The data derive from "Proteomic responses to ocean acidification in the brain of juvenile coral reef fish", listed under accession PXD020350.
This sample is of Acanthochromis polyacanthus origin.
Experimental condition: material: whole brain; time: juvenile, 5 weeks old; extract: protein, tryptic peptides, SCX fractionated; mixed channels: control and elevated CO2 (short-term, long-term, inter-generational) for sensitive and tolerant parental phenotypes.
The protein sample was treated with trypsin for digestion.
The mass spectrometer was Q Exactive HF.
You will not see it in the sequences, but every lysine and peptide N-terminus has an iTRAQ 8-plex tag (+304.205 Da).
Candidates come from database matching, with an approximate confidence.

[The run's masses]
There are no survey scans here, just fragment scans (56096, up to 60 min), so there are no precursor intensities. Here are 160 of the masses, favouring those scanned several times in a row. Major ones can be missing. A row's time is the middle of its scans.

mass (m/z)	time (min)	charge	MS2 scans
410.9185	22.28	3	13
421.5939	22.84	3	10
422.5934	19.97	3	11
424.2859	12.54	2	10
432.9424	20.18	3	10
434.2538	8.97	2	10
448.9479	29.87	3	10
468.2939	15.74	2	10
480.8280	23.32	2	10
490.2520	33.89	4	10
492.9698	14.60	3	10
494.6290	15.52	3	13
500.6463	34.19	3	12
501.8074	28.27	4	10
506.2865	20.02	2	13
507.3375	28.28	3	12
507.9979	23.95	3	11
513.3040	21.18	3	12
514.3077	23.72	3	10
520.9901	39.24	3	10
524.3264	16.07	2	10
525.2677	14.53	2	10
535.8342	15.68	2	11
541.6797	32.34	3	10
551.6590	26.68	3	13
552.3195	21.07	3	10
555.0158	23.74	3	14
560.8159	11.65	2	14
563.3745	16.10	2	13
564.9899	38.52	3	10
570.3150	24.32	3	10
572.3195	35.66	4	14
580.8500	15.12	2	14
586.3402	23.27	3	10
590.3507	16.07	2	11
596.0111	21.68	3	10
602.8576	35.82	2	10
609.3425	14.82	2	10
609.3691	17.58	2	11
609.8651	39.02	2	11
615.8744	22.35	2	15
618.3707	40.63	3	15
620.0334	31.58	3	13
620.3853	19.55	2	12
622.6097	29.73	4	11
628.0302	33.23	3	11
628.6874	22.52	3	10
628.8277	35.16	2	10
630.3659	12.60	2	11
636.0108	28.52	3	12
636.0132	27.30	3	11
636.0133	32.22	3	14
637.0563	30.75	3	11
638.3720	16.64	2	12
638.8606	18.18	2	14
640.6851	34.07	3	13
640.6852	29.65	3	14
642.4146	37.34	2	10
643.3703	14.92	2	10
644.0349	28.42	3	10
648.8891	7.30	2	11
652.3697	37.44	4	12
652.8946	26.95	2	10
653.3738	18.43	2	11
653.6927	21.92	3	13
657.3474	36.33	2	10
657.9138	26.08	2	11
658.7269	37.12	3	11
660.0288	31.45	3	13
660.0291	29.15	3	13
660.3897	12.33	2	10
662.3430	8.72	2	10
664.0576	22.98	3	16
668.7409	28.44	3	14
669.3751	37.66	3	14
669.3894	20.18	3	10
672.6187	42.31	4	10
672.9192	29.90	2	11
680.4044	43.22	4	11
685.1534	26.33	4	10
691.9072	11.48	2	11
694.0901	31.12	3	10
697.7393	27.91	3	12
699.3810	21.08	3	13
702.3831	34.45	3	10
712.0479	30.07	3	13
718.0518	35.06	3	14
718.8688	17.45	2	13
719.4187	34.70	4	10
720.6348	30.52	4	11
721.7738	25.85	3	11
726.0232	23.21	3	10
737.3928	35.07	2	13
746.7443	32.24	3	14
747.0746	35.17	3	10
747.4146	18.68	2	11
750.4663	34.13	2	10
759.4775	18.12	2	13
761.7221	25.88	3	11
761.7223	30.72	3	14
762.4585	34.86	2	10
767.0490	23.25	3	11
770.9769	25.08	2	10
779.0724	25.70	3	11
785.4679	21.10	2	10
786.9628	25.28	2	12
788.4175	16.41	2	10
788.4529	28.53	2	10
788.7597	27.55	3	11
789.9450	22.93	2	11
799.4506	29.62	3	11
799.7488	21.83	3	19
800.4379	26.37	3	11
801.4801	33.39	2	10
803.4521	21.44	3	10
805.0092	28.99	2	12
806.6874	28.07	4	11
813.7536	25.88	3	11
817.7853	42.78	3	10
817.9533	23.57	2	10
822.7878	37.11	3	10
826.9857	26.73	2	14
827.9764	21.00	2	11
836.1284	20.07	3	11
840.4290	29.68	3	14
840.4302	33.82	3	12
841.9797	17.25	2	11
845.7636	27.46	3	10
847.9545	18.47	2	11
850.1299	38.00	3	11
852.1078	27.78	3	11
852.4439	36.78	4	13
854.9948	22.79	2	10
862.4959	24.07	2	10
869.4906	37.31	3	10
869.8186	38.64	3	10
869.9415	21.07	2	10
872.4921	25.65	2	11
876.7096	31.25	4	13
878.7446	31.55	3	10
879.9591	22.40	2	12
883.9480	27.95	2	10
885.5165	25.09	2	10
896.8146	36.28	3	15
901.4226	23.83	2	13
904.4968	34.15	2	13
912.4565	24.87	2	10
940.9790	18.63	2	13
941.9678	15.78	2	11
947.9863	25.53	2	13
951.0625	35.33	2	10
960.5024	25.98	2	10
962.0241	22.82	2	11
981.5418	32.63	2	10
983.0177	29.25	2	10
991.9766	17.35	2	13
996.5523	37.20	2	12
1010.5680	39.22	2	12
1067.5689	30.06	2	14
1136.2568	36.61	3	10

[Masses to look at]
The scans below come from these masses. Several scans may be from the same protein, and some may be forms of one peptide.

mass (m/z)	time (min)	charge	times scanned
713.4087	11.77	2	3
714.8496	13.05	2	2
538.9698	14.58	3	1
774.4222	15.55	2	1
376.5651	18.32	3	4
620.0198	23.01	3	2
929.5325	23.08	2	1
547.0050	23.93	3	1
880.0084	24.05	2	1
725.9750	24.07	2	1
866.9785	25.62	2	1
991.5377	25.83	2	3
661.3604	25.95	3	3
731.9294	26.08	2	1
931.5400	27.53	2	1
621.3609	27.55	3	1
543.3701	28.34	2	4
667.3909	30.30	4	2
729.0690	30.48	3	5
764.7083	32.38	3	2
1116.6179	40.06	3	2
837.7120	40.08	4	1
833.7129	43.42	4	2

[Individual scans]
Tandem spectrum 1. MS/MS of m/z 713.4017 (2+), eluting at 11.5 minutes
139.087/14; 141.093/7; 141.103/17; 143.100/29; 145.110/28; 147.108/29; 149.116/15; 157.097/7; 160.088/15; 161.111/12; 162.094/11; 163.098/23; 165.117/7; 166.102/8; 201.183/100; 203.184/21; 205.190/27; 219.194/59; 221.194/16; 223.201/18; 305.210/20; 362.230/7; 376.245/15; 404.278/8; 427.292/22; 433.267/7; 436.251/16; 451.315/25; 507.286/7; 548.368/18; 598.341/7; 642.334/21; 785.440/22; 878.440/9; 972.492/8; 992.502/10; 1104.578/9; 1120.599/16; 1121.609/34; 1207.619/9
Assigned peaks:
451.315	y_1 +K
548.368	y_2 +P
436.251	b_1 +M
507.286	b_2 +A
305.210	intact tag
Putative peptide: MAQENPK
Match probability: 90%
Protein: SRY-box transcription factor 1a (A0A3Q1FBG4)

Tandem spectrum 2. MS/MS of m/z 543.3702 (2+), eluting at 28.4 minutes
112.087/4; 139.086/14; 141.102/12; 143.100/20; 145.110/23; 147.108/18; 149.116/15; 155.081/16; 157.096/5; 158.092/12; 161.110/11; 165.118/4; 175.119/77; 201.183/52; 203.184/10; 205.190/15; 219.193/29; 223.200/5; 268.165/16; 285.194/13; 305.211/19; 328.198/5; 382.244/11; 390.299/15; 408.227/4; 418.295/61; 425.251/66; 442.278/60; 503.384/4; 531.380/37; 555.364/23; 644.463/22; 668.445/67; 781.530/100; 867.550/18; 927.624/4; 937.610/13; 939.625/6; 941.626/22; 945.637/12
Assigned peaks:
175.119	y_1 +R
442.278	y_4 +PGI
555.364	y_5 +I
668.445	y_6 +L
418.295	b_1 +I
531.380	b_2 +L
644.463	b_3 +I
158.092	y_1-NH3
328.198	y_3-NH3
425.251	y_4-NH3
390.299	a_1
503.384	a_2
155.081	internal PG
268.165	internal IPG
112.087	imm R-NH3
305.211	intact tag
Putative peptide: ILIPGIR
Match probability: 85%
Protein: Carnosine dipeptidase 1 (A0A3Q1G7V7)

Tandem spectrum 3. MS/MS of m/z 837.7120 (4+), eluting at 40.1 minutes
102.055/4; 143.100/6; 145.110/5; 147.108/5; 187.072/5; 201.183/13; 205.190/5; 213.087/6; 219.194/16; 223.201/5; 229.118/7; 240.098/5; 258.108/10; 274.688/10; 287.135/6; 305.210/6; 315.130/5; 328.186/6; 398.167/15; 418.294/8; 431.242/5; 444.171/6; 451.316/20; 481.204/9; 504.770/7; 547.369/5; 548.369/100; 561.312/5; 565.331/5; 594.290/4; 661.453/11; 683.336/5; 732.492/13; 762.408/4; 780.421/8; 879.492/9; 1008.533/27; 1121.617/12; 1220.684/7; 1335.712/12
Assigned peaks:
451.316	y_1 +K
548.369	y_2 +P
274.688	y_2^2
661.453	y_3 +L
732.492	y_4 +A
418.294	b_1 +L
565.331	b_2 +M[+15.9949]
780.421	b_5 +GGT
879.492	b_6 +V
1008.533	b_7 +E
1121.617	b_8 +L
1220.684	b_9 +V
1335.712	b_10 +D
762.408	b_5-H2O
187.072	internal GE
213.087	internal PD
229.118	internal VE
240.098	internal EQ-H2O
258.108	internal EQ
287.135	internal GQT
315.130	internal GEQ
328.186	internal LVD
398.167	internal PDGQ
444.171	internal GEQE
102.055	imm E
305.210	intact tag
Putative peptide: LM[+15.9949]GGTVELVDIGEQELPDGQTLALPK
Match probability: 90%
Protein: Carnosine dipeptidase 1 (A0A3Q1G7V7)

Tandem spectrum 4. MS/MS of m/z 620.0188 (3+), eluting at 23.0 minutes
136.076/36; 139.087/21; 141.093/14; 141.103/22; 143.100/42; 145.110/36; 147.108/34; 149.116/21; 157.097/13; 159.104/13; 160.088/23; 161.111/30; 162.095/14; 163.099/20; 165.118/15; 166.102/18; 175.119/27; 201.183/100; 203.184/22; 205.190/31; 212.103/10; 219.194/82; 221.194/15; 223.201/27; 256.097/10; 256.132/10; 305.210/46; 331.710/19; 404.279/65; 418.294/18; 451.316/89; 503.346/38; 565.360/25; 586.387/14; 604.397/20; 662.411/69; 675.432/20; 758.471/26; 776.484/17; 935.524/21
Assigned peaks:
451.316	y_1 +K
565.360	y_2 +N
662.411	y_3 +P
331.710	y_3^2
404.279	b_1 +V
503.346	b_2 +V
604.397	b_3 +T
675.432	b_4 +A
776.484	b_5 +T
586.387	b_3-H2O
758.471	b_5-H2O
305.210	intact tag
Putative peptide: VVTATFGTDPNK
Match probability: 99%
Protein: Carnosine dipeptidase 1 (A0A3Q1G7V7)

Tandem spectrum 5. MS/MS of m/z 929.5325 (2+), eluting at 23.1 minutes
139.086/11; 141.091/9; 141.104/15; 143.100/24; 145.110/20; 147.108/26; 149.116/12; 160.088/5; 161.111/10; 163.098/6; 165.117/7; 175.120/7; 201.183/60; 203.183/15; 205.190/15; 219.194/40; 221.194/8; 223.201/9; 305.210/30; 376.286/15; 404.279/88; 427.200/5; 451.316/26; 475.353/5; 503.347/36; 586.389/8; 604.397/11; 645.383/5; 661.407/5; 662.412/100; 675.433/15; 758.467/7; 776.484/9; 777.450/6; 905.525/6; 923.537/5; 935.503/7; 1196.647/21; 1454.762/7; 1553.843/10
The same neutral mass as scan 4, in a different charge state and at about the same time. The peaks in common include scan 4's b_1, b_2, b_3, b_4, b_5, y_1 and y_3.
Assigned peaks:
451.316	y_1 +K
662.412	y_3 +PN
777.450	y_4 +D
935.503	y_6 +GT
1454.762	y_11
404.279	b_1 +V
503.347	b_2 +V
604.397	b_3 +T
675.433	b_4 +A
776.484	b_5 +T
923.537	b_6 +F
1196.647	b_9 +GTD
645.383	y_3-NH3
586.389	b_3-H2O
758.467	b_5-H2O
905.525	b_6-H2O
376.286	a_1
475.353	a_2
305.210	intact tag
Putative peptide: VVTATFGTDPNK
Match probability: 99%
Protein: Carnosine dipeptidase 1 (A0A3Q1G7V7)

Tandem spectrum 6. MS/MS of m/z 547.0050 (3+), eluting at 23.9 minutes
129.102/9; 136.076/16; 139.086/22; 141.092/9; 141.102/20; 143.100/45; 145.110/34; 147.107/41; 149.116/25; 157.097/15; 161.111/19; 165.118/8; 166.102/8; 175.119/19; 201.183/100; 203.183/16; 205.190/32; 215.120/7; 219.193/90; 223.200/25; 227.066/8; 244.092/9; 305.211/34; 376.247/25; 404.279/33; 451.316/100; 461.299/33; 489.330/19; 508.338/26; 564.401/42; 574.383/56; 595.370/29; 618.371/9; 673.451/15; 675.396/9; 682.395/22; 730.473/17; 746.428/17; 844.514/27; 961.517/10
Assigned peaks:
451.316	y_1 +K
508.338	y_2 +G
595.370	y_3 +S
682.395	y_4 +S
618.371	y_10^2
404.279	b_1 +V
461.299	b_2 +G
574.383	b_3 +I
673.451	b_4 +V
730.473	b_5 +G
844.514	b_6 +N
305.211	intact tag
Putative peptide: VGIVGNLSSGK
Match probability: 99%
Protein: ArfGAP with GTPase domain, ankyrin repeat and PH domain 3 (A0A3Q1GBQ9)

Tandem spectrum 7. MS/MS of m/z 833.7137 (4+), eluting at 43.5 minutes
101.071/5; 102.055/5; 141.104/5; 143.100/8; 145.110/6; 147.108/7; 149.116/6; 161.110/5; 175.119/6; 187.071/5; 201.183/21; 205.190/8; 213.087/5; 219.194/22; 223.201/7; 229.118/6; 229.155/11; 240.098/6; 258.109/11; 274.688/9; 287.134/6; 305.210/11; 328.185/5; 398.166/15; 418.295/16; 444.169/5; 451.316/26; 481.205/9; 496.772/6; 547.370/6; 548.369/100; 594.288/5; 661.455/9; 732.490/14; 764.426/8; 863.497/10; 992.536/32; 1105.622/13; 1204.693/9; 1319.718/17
Compared with scan 3, the neutral mass is about 15.99 Da lighter. The peaks in common include scan 3's b_1, y_1, y_2, y_2^2, y_3 and y_4. Shifted by that mass: scan 3's b_5 to 764.426, b_6 to 863.497, b_7 to 992.536, b_8 to 1105.622, b_9 to 1204.693.
Assigned peaks:
451.316	y_1 +K
548.369	y_2 +P
274.688	y_2^2
661.455	y_3 +L
732.490	y_4 +A
418.295	b_1 +L
764.426	b_5
863.497	b_6 +V
992.536	b_7 +E
1105.622	b_8 +L
1204.693	b_9 +V
1319.718	b_10 +D
187.071	internal GE
213.087	internal PD
229.118	internal VE
240.098	internal EQ-H2O
258.109	internal EQ
287.134	internal GQT
328.185	internal LVD
398.166	internal PDGQ
444.169	internal GEQE
101.071	imm Q
102.055	imm E
305.210	intact tag
Putative peptide: LMGGTVELVDIGEQELPDGQTLALPK
Match probability: 90%
Protein: Carnosine dipeptidase 1 (A0A3Q1G7V7)

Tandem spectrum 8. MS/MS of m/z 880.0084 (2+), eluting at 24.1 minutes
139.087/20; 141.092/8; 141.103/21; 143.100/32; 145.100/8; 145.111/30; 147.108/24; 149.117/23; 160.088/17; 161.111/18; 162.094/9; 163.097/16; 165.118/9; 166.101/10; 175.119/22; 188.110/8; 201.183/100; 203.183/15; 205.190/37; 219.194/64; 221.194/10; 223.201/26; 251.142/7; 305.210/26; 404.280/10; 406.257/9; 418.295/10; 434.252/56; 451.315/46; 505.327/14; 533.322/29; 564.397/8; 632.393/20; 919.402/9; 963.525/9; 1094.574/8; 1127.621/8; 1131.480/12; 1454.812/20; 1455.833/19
Assigned peaks:
451.315	y_1 +K
564.397	y_2 +L
1127.621	y_7
434.252	b_1 +E
533.322	b_2 +V
632.393	b_3 +V
963.525	b_6 +TTE
1094.574	b_7 +M
406.257	a_1
505.327	a_2
305.210	intact tag
Putative peptide: EVVTTEMTLK
Match probability: 99%
Protein: Keratin, type I cytoskeletal 13-like (A0A3Q1ENZ4) (or a close relative)

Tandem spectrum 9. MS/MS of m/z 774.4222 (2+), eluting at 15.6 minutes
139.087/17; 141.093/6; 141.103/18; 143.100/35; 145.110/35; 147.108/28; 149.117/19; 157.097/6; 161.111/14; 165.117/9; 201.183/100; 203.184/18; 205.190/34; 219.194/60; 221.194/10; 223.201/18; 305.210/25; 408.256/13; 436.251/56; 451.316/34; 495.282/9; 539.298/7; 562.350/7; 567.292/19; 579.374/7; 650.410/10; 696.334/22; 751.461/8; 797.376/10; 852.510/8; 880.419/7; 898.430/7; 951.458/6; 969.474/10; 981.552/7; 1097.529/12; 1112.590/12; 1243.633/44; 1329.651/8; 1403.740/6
Assigned peaks:
451.316	y_1 +K
579.374	y_2 +Q
650.410	y_3 +A
751.461	y_4 +T
852.510	y_5 +T
981.552	y_6 +E
1112.590	y_7 +M
436.251	b_1 +M
567.292	b_2 +M
696.334	b_3 +E
797.376	b_4 +T
898.430	b_5 +T
969.474	b_6 +A
1097.529	b_7 +Q
562.350	y_2-NH3
880.419	b_5-H2O
951.458	b_6-H2O
408.256	a_1
539.298	a_2
305.210	intact tag
Putative peptide: MMETTAQK
Match probability: 99%
Protein: Carnosine dipeptidase 1 (A0A3Q1G7V7)

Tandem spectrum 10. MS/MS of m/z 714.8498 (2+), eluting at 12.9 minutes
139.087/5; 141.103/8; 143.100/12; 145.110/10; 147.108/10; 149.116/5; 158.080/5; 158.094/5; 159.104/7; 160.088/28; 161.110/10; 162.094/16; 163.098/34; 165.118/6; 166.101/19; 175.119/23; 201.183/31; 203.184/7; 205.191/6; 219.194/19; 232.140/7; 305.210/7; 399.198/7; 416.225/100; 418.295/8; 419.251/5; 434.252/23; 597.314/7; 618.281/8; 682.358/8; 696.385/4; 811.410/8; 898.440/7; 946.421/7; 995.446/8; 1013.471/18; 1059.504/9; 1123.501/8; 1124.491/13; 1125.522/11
Assigned peaks:
175.119	y_1 +R
232.140	y_2 +G
416.225	y_4 +PS
618.281	y_6 +SD
995.446	y_9 +YVD
434.252	b_1 +E
597.314	b_2 +Y
696.385	b_3 +V
811.410	b_4 +D
898.440	b_5 +S
1013.471	b_6 +D
158.094	y_1-NH3
399.198	y_4-NH3
305.210	intact tag
Putative peptide: EYVDSDPSGR
Match probability: 99%
Protein: Scinderin like b (A0A3Q1HLV0)

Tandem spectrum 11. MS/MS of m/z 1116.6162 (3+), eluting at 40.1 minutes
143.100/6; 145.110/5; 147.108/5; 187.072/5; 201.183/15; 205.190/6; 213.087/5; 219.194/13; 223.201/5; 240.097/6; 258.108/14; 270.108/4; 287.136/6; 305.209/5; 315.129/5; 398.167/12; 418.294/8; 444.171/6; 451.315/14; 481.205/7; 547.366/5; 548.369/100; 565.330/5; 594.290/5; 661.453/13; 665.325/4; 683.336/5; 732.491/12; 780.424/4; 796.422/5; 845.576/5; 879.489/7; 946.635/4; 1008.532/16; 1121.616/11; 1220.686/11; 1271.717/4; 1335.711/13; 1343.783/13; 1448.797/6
Same neutral mass as scan 3, in a different charge state and at about the same time. The peaks in common include that scan's b_7, b_8, b_9, b_10, y_1, y_2, y_3 and y_4.
Assigned peaks:
451.315	y_1 +K
548.369	y_2 +P
661.453	y_3 +L
732.491	y_4 +A
845.576	y_5 +L
1343.783	y_10
418.294	b_1 +L
565.330	b_2 +M[+15.9949]
780.424	b_5 +GGT
879.489	b_6 +V
1008.532	b_7 +E
1121.616	b_8 +L
1220.686	b_9 +V
1335.711	b_10 +D
1448.797	b_11 +I
1271.717	b_10-CH4SO
187.072	internal GE
213.087	internal PD
240.097	internal EQ-H2O
258.108	internal EQ
270.108	internal PDG
287.136	internal GQT
315.129	internal GEQ
398.167	internal PDGQ
444.171	internal GEQE
Putative peptide: LM[+15.9949]GGTVELVDIGEQELPDGQTLALPK
Match probability: 99%
Protein: Carnosine dipeptidase 1 (A0A3Q1G7V7)

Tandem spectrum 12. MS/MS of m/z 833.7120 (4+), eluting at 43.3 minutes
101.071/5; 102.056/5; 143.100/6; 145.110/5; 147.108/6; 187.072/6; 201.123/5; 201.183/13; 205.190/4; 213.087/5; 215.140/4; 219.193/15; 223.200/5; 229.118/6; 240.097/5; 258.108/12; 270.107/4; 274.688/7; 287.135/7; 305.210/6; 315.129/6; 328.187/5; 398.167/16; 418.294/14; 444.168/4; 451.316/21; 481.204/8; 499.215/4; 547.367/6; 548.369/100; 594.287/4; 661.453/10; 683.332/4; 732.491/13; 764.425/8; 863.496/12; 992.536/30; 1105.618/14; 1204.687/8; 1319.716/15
Same precursor as scan 7 and at about the same time. Shared peaks include that scan's b_8, b_9, b_10, y_1, y_2, y_2^2, y_3 and y_4.
Assigned peaks:
451.316	y_1 +K
548.369	y_2 +P
274.688	y_2^2
661.453	y_3 +L
732.491	y_4 +A
418.294	b_1 +L
764.425	b_5
863.496	b_6 +V
992.536	b_7 +E
1105.618	b_8 +L
1204.687	b_9 +V
1319.716	b_10 +D
187.072	internal GE
201.123	internal TV
213.087	internal PD
215.140	internal TL
229.118	internal VE
240.097	internal EQ-H2O
258.108	internal EQ
270.107	internal PDG
287.135	internal GQT
315.129	internal GEQ
328.187	internal LVD
398.167	internal PDGQ
444.168	internal GEQE
499.215	internal PDGQT
101.071	imm Q
102.056	imm E
305.210	intact tag
Putative peptide: LMGGTVELVDIGEQELPDGQTLALPK
Match probability: 90%
Protein: Carnosine dipeptidase 1 (A0A3Q1G7V7)

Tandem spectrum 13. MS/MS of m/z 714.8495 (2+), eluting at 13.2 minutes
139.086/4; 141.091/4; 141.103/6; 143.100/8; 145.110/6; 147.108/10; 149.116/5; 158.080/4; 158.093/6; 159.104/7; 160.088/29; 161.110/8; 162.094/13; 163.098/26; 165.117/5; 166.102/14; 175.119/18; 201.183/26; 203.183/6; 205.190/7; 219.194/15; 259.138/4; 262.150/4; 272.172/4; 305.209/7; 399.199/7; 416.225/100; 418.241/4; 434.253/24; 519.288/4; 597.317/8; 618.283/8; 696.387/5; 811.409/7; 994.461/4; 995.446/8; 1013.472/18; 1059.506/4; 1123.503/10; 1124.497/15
Same precursor as scan 10 and at about the same time. Shared peaks include scan 10's b_2, b_3, b_4, b_6, y_1, y_4, y_6 and y_9.
Assigned peaks:
175.119	y_1 +R
416.225	y_4 +PSG
618.283	y_6 +SD
995.446	y_9 +YVD
434.253	b_1 +E
597.317	b_2 +Y
696.387	b_3 +V
811.409	b_4 +D
1013.472	b_6 +SD
158.093	y_1-NH3
399.199	y_4-NH3
Putative peptide: EYVDSDPSGR
Match probability: 99%
Protein: Scinderin like b (A0A3Q1HLV0)

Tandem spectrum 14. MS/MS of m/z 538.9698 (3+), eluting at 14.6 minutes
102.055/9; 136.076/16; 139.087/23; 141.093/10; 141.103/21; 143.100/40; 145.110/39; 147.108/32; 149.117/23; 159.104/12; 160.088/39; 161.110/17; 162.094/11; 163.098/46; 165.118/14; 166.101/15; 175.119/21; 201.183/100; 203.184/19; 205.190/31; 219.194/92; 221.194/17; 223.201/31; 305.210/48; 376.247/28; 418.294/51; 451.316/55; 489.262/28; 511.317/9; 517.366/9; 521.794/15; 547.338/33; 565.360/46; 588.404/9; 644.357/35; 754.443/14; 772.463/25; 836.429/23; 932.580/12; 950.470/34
Assigned peaks:
451.316	y_1 +K
565.360	y_2 +N
418.294	b_1 +L
547.338	b_2 +E
836.429	b_5 +SSD
950.470	b_6 +N
102.055	imm E
305.210	intact tag
Putative peptide: LESSDNVNK at M+1
Match probability: 99%
Protein: Plexin A3 (A0A3Q1EJD6)

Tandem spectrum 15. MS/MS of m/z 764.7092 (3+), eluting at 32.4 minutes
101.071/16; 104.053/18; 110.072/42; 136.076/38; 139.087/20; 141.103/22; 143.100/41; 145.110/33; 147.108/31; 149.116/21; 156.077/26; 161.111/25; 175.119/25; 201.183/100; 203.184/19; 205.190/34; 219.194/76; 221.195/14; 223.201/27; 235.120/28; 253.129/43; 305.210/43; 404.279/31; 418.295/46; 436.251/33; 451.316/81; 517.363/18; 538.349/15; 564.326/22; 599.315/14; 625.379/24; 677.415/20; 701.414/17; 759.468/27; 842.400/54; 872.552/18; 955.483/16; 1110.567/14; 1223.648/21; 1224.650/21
Assigned peaks:
451.316	y_1 +K
701.414	y_3 +SY
436.251	b_1 +M
599.315	b_2 +Y
842.400	b_4 +QD
955.483	b_5 +I
101.071	imm Q
104.053	imm M
136.076	imm Y
305.210	intact tag
Putative peptide: MYQDIQFDMDSYK
Match probability: 98%
Protein: Carnosine dipeptidase 1 (A0A3Q1G7V7)

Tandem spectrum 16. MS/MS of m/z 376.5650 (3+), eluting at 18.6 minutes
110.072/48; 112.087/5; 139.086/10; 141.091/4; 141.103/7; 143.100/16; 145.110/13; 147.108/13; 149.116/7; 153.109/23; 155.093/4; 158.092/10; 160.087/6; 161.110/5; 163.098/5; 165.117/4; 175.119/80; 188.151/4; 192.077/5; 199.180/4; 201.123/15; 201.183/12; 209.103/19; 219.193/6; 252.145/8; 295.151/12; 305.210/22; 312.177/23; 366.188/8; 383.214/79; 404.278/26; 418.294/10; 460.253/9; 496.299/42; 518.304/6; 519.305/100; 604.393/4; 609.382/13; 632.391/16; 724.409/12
Assigned peaks:
175.119	y_1 +R
312.177	y_2 +H
383.214	y_3 +A
496.299	y_4 +L
609.382	y_5 +L
724.409	y_6 +D
404.278	b_1 +V
519.305	b_2 +D
632.391	b_3 +L
158.092	y_1-NH3
295.151	y_2-NH3
366.188	y_3-NH3
604.393	a_3
209.103	internal AH
110.072	imm H
112.087	imm R-NH3
305.210	intact tag
Putative peptide: VDLLAHR
Match probability: 99%
Protein: Carnosine dipeptidase 1 (A0A3Q1G7V7)

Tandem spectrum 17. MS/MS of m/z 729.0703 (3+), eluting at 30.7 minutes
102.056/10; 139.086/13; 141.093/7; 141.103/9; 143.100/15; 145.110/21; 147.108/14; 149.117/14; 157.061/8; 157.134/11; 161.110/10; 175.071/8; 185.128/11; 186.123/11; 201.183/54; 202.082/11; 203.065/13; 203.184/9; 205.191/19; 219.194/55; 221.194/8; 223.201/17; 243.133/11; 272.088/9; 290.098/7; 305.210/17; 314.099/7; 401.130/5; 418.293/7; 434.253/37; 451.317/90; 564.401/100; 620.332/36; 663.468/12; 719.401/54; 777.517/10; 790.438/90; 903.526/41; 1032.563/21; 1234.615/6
Assigned peaks:
451.317	y_1 +K
564.401	y_2 +L
663.468	y_3 +V
777.517	y_4 +N
434.253	b_1 +E
620.332	b_2 +W
719.401	b_3 +V
790.438	b_4 +A
903.526	b_5 +I
1032.563	b_6 +E
1234.615	b_8 +SD
157.061	internal SS-H2O
157.134	internal AI-CO
175.071	internal SS
185.128	internal AI
202.082	internal SN
203.065	internal SD
243.133	internal IE
272.088	internal SDS-H2O
290.098	internal SDS
102.056	imm E
305.210	intact tag
Putative peptide: EWVAIESDSSNVLK
Match probability: 99%
Protein: Carnosine dipeptidase 1 (A0A3Q1G7V7)

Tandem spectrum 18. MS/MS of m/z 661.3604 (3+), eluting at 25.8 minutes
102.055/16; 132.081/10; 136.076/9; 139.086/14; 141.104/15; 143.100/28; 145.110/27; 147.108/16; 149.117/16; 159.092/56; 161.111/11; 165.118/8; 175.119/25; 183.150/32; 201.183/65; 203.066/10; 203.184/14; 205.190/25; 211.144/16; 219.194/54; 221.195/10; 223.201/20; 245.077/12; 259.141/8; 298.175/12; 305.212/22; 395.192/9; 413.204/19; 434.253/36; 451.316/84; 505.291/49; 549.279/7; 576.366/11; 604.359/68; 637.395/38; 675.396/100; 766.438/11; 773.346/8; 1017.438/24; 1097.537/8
Assigned peaks:
451.316	y_1 +K
637.395	y_2 +W
766.438	y_3 +E
1097.537	y_6 +SDE
434.253	b_1 +E
505.291	b_2 +A
604.359	b_3 +V
675.396	b_4 +A
576.366	a_3
183.150	internal PL-CO
203.066	internal SD
211.144	internal PL
245.077	internal DE
298.175	internal PLS
413.204	internal PLSD
102.055	imm E
159.092	imm W
305.212	intact tag
Putative peptide: EAVAPLSDEEWK
Match probability: 99%
Protein: Carnosine dipeptidase 1 (A0A3Q1G7V7)

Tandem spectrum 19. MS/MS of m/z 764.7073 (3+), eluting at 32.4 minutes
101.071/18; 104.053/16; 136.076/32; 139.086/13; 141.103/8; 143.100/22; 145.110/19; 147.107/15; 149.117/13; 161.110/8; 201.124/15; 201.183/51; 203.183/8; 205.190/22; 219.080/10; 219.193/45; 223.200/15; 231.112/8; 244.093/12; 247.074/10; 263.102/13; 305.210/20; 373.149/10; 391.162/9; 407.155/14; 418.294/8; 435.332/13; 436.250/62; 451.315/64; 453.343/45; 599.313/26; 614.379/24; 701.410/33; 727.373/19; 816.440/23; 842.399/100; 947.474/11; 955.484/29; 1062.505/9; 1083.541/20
The same precursor as scan 15 and at about the same time. Recurring here: that scan's b_1, b_2, b_4, b_5, y_1 and y_3.
Assigned peaks:
451.315	y_1 +K
614.379	y_2 +Y
701.410	y_3 +S
816.440	y_4 +D
947.474	y_5 +M
1062.505	y_6 +D
436.250	b_1 +M
599.313	b_2 +Y
727.373	b_3 +Q
842.399	b_4 +D
955.484	b_5 +I
1083.541	b_6 +Q
219.080	internal DM-CO
244.093	internal QD
247.074	internal DM
263.102	internal FD
391.162	internal QFD
407.155	internal YQD
101.071	imm Q
104.053	imm M
136.076	imm Y
305.210	intact tag
Putative peptide: MYQDIQFDMDSYK
Match probability: 99%
Protein: Carnosine dipeptidase 1 (A0A3Q1G7V7)

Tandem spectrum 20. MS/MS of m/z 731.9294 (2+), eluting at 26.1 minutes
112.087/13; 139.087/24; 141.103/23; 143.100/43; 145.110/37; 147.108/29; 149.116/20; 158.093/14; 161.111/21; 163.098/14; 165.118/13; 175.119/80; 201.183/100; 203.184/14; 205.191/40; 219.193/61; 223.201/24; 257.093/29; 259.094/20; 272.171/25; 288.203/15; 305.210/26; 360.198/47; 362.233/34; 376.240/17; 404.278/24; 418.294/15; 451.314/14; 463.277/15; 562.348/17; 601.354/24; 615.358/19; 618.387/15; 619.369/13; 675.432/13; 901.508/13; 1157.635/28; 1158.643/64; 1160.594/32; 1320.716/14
Assigned peaks:
175.119	y_1 +R
360.198	y_3 +NA
901.508	y_8
362.233	b_1 +G
463.277	b_2 +T
562.348	b_3 +V
675.432	b_4 +L
158.093	y_1-NH3
112.087	imm R-NH3
305.210	intact tag
Putative peptide: GTVLLSIDNAR
Match probability: 99%
Protein: Keratin, type I cytoskeletal 13-like (A0A3Q1ENZ4) (or a close relative)

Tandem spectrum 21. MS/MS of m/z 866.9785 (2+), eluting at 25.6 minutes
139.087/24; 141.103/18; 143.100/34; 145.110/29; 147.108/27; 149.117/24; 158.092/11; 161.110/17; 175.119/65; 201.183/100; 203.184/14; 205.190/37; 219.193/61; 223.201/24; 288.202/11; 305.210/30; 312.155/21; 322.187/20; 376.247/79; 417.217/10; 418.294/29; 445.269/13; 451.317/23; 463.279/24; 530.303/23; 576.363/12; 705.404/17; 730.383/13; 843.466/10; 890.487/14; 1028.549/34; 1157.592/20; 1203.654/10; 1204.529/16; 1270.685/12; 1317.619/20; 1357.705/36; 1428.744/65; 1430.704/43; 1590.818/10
Assigned peaks:
175.119	y_1 +R
417.217	y_3 +QN
530.303	y_4 +I
730.383	y_6 +AE
843.466	y_7 +L
1028.549	y_9 +GQ
1157.592	y_10 +E
1270.685	y_11 +L
1357.705	y_12 +S
376.247	b_1 +A
463.279	b_2 +S
576.363	b_3 +L
705.404	b_4 +E
890.487	b_6 +GQ
1203.654	b_9 +LAE
158.092	y_1-NH3
445.269	b_2-H2O
305.210	intact tag
Putative peptide: ASLEGQLAEIQNR
Match probability: 99%
Protein: Keratin, type I cytoskeletal 13-like (A0A3Q1ENZ4) (or a close relative)

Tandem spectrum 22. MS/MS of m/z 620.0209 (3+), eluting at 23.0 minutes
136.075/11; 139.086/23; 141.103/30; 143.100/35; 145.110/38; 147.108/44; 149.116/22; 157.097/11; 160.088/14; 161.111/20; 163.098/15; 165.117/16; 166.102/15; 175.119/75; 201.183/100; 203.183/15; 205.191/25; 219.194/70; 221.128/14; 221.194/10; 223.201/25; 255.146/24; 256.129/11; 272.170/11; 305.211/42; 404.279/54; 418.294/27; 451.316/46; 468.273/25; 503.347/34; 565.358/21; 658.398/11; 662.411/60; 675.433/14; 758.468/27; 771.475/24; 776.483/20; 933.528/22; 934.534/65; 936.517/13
The same precursor as scan 4 and at about the same time. Recurring here: scan 4's b_1, b_2, b_4, b_5, y_1, y_2 and y_3.
Assigned peaks:
451.316	y_1 +K
565.358	y_2 +N
662.411	y_3 +P
404.279	b_1 +V
503.347	b_2 +V
675.433	b_4 +TA
776.483	b_5 +T
758.468	b_5-H2O
305.211	intact tag
Putative peptide: VVTATFGTDPNK
Match probability: 99%
Protein: Carnosine dipeptidase 1 (A0A3Q1G7V7)

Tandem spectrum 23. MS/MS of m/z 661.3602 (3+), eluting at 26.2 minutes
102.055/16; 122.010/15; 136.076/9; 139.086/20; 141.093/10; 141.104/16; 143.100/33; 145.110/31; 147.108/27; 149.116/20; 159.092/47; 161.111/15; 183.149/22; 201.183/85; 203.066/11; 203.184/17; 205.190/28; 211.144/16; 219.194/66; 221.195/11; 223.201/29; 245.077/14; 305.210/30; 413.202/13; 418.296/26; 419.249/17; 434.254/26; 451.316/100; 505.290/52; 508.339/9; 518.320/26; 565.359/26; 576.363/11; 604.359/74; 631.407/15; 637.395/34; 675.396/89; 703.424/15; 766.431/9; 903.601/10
The same precursor as scan 18 and at about the same time. Shared peaks include that scan's b_1, b_2, b_3, b_4, y_1, y_2 and y_3.
Assigned peaks:
451.316	y_1 +K
637.395	y_2 +W
766.431	y_3 +E
434.254	b_1 +E
505.290	b_2 +A
604.359	b_3 +V
675.396	b_4 +A
576.363	a_3
413.202	internal PLSD
102.055	imm E
159.092	imm W
305.210	intact tag
Putative peptide: EAVAPLSDEEWK
Match probability: 99%
Protein: Carnosine dipeptidase 1 (A0A3Q1G7V7)

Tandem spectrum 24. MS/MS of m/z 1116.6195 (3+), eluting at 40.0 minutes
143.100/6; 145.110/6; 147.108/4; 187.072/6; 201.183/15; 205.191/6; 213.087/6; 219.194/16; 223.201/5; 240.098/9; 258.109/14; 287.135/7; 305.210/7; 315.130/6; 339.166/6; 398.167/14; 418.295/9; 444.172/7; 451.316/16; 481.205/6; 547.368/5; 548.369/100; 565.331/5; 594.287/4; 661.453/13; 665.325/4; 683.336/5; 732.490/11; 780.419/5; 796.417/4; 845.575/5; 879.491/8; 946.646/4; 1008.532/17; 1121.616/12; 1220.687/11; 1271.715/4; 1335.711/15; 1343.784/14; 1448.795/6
The same precursor as scan 11 and at about the same time. The peaks in common include that scan's b_10, b_11, y_1, y_2, y_3, y_4, y_5 and y_10.
Assigned peaks:
451.316	y_1 +K
548.369	y_2 +P
661.453	y_3 +L
732.490	y_4 +A
845.575	y_5 +L
1343.784	y_10
418.295	b_1 +L
565.331	b_2 +M[+15.9949]
780.419	b_5 +GGT
879.491	b_6 +V
1008.532	b_7 +E
1121.616	b_8 +L
1220.687	b_9 +V
1335.711	b_10 +D
1448.795	b_11 +I
1271.715	b_10-CH4SO
187.072	internal GE
213.087	internal PD
240.098	internal EQ-H2O
258.109	internal EQ
287.135	internal GQT
315.130	internal GEQ
398.167	internal PDGQ
444.172	internal GEQE
305.210	intact tag
Putative peptide: LM[+15.9949]GGTVELVDIGEQELPDGQTLALPK
Match probability: 90%
Protein: Carnosine dipeptidase 1 (A0A3Q1G7V7)

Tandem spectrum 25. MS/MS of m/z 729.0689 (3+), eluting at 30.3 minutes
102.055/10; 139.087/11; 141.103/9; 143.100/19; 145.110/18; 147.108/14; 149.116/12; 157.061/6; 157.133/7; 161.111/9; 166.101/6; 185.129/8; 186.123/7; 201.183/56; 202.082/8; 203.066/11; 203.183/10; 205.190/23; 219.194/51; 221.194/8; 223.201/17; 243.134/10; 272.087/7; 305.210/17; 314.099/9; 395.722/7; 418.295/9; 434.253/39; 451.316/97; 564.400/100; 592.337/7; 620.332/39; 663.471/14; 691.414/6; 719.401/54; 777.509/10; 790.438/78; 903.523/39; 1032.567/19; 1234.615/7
The same precursor as scan 17 and at about the same time. Shared peaks include that scan's b_4, b_5, b_6, b_8, y_1, y_2, y_3 and y_4.
Assigned peaks:
451.316	y_1 +K
564.400	y_2 +L
663.471	y_3 +V
777.509	y_4 +N
434.253	b_1 +E
620.332	b_2 +W
719.401	b_3 +V
790.438	b_4 +A
903.523	b_5 +I
1032.567	b_6 +E
1234.615	b_8 +SD
592.337	a_2
691.414	a_3
157.133	internal AI-CO
185.129	internal AI
202.082	internal SN
203.066	internal SD
243.134	internal IE
102.055	imm E
305.210	intact tag
Putative peptide: EWVAIESDSSNVLK
Match probability: 99%
Protein: Carnosine dipeptidase 1 (A0A3Q1G7V7)

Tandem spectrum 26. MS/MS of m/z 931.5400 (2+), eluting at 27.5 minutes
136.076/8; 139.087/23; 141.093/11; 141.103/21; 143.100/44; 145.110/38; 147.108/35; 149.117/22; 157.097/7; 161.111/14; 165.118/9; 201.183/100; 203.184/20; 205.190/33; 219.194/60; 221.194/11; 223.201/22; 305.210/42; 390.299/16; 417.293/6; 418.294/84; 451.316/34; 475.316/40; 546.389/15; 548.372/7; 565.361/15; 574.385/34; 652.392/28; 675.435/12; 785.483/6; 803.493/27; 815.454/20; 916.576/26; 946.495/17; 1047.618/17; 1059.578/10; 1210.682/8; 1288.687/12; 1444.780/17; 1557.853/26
Assigned peaks:
451.316	y_1 +K
565.361	y_2 +N
652.392	y_3 +S
815.454	y_4 +Y
946.495	y_5 +M
1059.578	y_6 +L
1288.687	y_8 +TQ
1444.780	y_10 +GV
418.294	b_1 +I
475.316	b_2 +G
574.385	b_3 +V
675.435	b_4 +T
803.493	b_5 +Q
916.576	b_6 +L
1047.618	b_7 +M
1210.682	b_8 +Y
785.483	b_5-H2O
390.299	a_1
546.389	a_3
157.097	internal GV
136.076	imm Y
305.210	intact tag
Putative peptide: IGVTQLMYSNK
Match probability: 99%
Protein: Carnosine dipeptidase 1 (A0A3Q1G7V7)

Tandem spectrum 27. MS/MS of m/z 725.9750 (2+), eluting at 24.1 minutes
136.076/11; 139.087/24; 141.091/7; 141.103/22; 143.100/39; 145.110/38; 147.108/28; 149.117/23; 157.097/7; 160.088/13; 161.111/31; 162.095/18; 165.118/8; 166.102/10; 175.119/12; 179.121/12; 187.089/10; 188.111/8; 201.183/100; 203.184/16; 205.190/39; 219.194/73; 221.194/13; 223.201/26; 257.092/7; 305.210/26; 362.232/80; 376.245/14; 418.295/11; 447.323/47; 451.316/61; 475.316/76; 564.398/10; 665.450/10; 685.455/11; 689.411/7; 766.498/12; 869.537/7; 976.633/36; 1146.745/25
Assigned peaks:
451.316	y_1 +K
564.398	y_2 +I
665.450	y_3 +T
766.498	y_4 +T
976.633	y_6 +PI
362.232	b_1 +G
475.316	b_2 +L
685.455	b_4 +PI
869.537	b_6-H2O
447.323	a_2
305.210	intact tag
Putative peptide: GLPITTIK
Match probability: 99%
Protein: Scinderin like b (A0A3Q1HLV0)

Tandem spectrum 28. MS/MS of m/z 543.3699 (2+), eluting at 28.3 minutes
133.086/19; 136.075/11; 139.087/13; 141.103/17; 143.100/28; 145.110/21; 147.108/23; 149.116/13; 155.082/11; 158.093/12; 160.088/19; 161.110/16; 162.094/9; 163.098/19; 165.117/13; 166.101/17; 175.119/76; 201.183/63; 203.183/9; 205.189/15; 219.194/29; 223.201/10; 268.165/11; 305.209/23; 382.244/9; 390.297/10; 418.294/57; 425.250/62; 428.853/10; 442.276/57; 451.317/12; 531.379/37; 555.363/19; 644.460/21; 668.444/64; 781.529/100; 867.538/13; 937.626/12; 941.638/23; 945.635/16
The same precursor as scan 2 and at about the same time. Shared peaks include scan 2's b_1, b_2, b_3, y_1, y_4, y_5 and y_6.
Assigned peaks:
175.119	y_1 +R
442.276	y_4 +PGI
555.363	y_5 +I
668.444	y_6 +L
418.294	b_1 +I
531.379	b_2 +L
644.460	b_3 +I
158.093	y_1-NH3
425.250	y_4-NH3
390.297	a_1
155.082	internal PG
268.165	internal IPG
Putative peptide: ILIPGIR
Match probability: 95%
Protein: Carnosine dipeptidase 1 (A0A3Q1G7V7)

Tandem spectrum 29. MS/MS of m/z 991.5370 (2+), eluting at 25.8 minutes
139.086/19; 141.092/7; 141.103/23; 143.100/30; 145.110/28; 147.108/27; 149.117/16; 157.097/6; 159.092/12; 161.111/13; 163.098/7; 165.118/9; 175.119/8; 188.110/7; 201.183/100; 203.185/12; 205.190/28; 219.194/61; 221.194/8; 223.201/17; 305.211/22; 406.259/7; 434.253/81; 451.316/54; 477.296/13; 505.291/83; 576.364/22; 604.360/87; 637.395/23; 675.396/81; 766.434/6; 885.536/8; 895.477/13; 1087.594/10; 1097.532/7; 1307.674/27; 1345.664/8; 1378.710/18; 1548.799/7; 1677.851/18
Same neutral mass as scan 18, in a different charge state and at about the same time. Recurring here: that scan's b_1, b_2, b_3, b_4, y_1, y_2, y_3 and y_6.
Assigned peaks:
451.316	y_1 +K
637.395	y_2 +W
766.434	y_3 +E
895.477	y_4 +E
1097.532	y_6 +SD
1307.674	y_8 +PL
1378.710	y_9 +A
1548.799	y_11 +AV
434.253	b_1 +E
505.291	b_2 +A
604.360	b_3 +V
675.396	b_4 +A
885.536	b_6 +PL
1087.594	b_8 +SD
1345.664	b_10 +EE
406.259	a_1
477.296	a_2
576.364	a_3
159.092	imm W
305.211	intact tag
Putative peptide: EAVAPLSDEEWK
Match probability: 99%
Protein: Carnosine dipeptidase 1 (A0A3Q1G7V7)

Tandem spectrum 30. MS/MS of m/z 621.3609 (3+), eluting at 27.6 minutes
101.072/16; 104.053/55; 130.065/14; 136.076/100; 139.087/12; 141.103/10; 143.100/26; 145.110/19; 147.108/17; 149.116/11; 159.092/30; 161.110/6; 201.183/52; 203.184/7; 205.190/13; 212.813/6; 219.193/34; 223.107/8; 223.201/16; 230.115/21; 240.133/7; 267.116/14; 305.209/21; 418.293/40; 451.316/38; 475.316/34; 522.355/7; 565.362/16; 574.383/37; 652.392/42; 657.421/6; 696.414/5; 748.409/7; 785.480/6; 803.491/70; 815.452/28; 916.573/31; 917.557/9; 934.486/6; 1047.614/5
Same neutral mass as scan 26, in a different charge state and at about the same time. The peaks in common include that scan's b_3, b_5, b_6, b_7, y_1, y_2, y_3 and y_4.
Assigned peaks:
451.316	y_1 +K
565.362	y_2 +N
652.392	y_3 +S
815.452	y_4 +Y
418.293	b_1 +I
475.316	b_2 +G
574.383	b_3 +V
803.491	b_5 +TQ
916.573	b_6 +L
1047.614	b_7 +M
657.421	b_4-H2O
785.480	b_5-H2O
230.115	internal TQ
101.072	imm Q
104.053	imm M
136.076	imm Y
305.209	intact tag
Putative peptide: IGVTQLMYSNK
Match probability: 99%
Protein: Carnosine dipeptidase 1 (A0A3Q1G7V7)

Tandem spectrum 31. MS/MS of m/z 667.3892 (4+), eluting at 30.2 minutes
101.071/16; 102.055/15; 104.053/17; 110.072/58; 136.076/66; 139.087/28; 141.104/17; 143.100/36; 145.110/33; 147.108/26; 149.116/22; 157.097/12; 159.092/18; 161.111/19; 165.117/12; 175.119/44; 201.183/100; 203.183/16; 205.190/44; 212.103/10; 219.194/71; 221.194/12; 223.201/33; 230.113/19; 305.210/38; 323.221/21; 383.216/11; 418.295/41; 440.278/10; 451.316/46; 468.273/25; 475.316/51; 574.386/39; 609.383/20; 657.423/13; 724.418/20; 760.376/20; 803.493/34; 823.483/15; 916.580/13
Against scan 26, this peptide measures about 804.46 Da heavier. The peaks in common include that scan's b_1, b_2, b_3, b_5 and b_6.
Assigned peaks:
175.119	y_1 +R
383.216	y_3 +AH
609.383	y_5 +LL
724.418	y_6 +D
823.483	y_7 +V
418.295	b_1 +I
475.316	b_2 +G
574.386	b_3 +V
803.493	b_5 +TQ
916.580	b_6 +L
657.423	b_4-H2O
101.071	imm Q
104.053	imm M
110.072	imm H
136.076	imm Y
305.210	intact tag
Putative peptide: IGVTQLMYSNKVDLLAHR
Match probability: 99%
Protein: Carnosine dipeptidase 1 (A0A3Q1G7V7)

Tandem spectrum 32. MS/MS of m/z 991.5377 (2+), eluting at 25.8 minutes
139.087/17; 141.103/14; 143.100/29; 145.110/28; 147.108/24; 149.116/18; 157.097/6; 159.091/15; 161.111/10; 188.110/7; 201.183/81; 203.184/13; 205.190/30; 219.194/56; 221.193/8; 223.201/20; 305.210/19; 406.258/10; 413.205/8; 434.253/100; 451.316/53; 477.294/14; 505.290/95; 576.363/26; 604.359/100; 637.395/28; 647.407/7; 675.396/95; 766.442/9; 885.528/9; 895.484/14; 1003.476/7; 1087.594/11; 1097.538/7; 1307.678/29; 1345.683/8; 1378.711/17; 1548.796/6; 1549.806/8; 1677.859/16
The same precursor as scan 29 and at about the same time. Recurring here: scan 29's y_1, y_2, y_3, y_4, y_6, y_8, y_9 and y_11.
Assigned peaks:
451.316	y_1 +K
637.395	y_2 +W
766.442	y_3 +E
895.484	y_4 +E
1097.538	y_6 +SD
1307.678	y_8 +PL
1378.711	y_9 +A
1548.796	y_11 +AV
434.253	b_1 +E
505.290	b_2 +A
604.359	b_3 +V
675.396	b_4 +A
885.528	b_6 +PL
1087.594	b_8 +SD
1345.683	b_10 +EE
406.258	a_1
477.294	a_2
576.363	a_3
413.205	internal PLSD
159.091	imm W
305.210	intact tag
1549.806	y_11+i
Putative peptide: EAVAPLSDEEWK
Match probability: 99%
Protein: Carnosine dipeptidase 1 (A0A3Q1G7V7)

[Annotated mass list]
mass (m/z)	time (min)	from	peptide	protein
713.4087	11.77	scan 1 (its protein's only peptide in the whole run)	MAQENPK	SRY-box transcription factor 1a (A0A3Q1FBG4) (rests on one peptide)
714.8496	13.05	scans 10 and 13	EYVDSDPSGR	Scinderin like b (A0A3Q1HLV0)
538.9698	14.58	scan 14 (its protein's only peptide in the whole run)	LESSDNVNK at M+1	Plexin A3 (A0A3Q1EJD6) (rests on one peptide)
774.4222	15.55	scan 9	MMETTAQK	Carnosine dipeptidase 1 (A0A3Q1G7V7)
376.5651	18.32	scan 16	VDLLAHR	Carnosine dipeptidase 1 (A0A3Q1G7V7)
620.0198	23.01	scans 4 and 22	VVTATFGTDPNK	Carnosine dipeptidase 1 (A0A3Q1G7V7)
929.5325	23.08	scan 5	VVTATFGTDPNK	Carnosine dipeptidase 1 (A0A3Q1G7V7)
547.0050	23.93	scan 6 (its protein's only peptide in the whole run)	VGIVGNLSSGK	ArfGAP with GTPase domain, ankyrin repeat and PH domain 3 (A0A3Q1GBQ9) (rests on one peptide)
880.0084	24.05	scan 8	EVVTTEMTLK	Keratin, type I cytoskeletal 13-like (A0A3Q1ENZ4) (or a close relative)
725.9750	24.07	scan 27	GLPITTIK	Scinderin like b (A0A3Q1HLV0)
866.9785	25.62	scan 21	ASLEGQLAEIQNR	Keratin, type I cytoskeletal 13-like (A0A3Q1ENZ4) (or a close relative)
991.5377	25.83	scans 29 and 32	EAVAPLSDEEWK	Carnosine dipeptidase 1 (A0A3Q1G7V7)
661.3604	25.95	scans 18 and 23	EAVAPLSDEEWK	Carnosine dipeptidase 1 (A0A3Q1G7V7)
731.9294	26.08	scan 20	GTVLLSIDNAR	Keratin, type I cytoskeletal 13-like (A0A3Q1ENZ4) (or a close relative)
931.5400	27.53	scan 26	IGVTQLMYSNK	Carnosine dipeptidase 1 (A0A3Q1G7V7)
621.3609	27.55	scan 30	IGVTQLMYSNK	Carnosine dipeptidase 1 (A0A3Q1G7V7)
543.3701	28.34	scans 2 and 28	ILIPGIR	Carnosine dipeptidase 1 (A0A3Q1G7V7)
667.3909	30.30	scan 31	IGVTQLMYSNKVDLLAHR	Carnosine dipeptidase 1 (A0A3Q1G7V7)
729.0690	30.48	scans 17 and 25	EWVAIESDSSNVLK	Carnosine dipeptidase 1 (A0A3Q1G7V7)
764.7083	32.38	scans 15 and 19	MYQDIQFDMDSYK	Carnosine dipeptidase 1 (A0A3Q1G7V7)
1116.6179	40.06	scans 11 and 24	LM[+15.9949]GGTVELVDIGEQELPDGQTLALPK	Carnosine dipeptidase 1 (A0A3Q1G7V7)
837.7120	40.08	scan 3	LM[+15.9949]GGTVELVDIGEQELPDGQTLALPK	Carnosine dipeptidase 1 (A0A3Q1G7V7)
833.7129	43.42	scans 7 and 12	LMGGTVELVDIGEQELPDGQTLALPK	Carnosine dipeptidase 1 (A0A3Q1G7V7)

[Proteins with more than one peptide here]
- Scans 2, 3, 4, 5, 7, 9, 11, 12, 15, 16, 17, 18, 19, 22, 23, 24, 25, 26, 28, 29, 30, 31 and 32: 10 peptides of Carnosine dipeptidase 1 (A0A3Q1G7V7). These scans cover residues 41-54, 61-68, 71-108, 273-304 and 307-324 of its 494 residues.
- Scans 8, 20 and 21: 3 peptides of Keratin, type I cytoskeletal 13-like (A0A3Q1ENZ4). These scans cover residues 177-187, 309-318 and 346-358 of its 448 residues.
- Scans 10, 13 and 27: 2 peptides of Scinderin like b (A0A3Q1HLV0). These scans cover residues 671-680 and 682-689 of its 721 residues.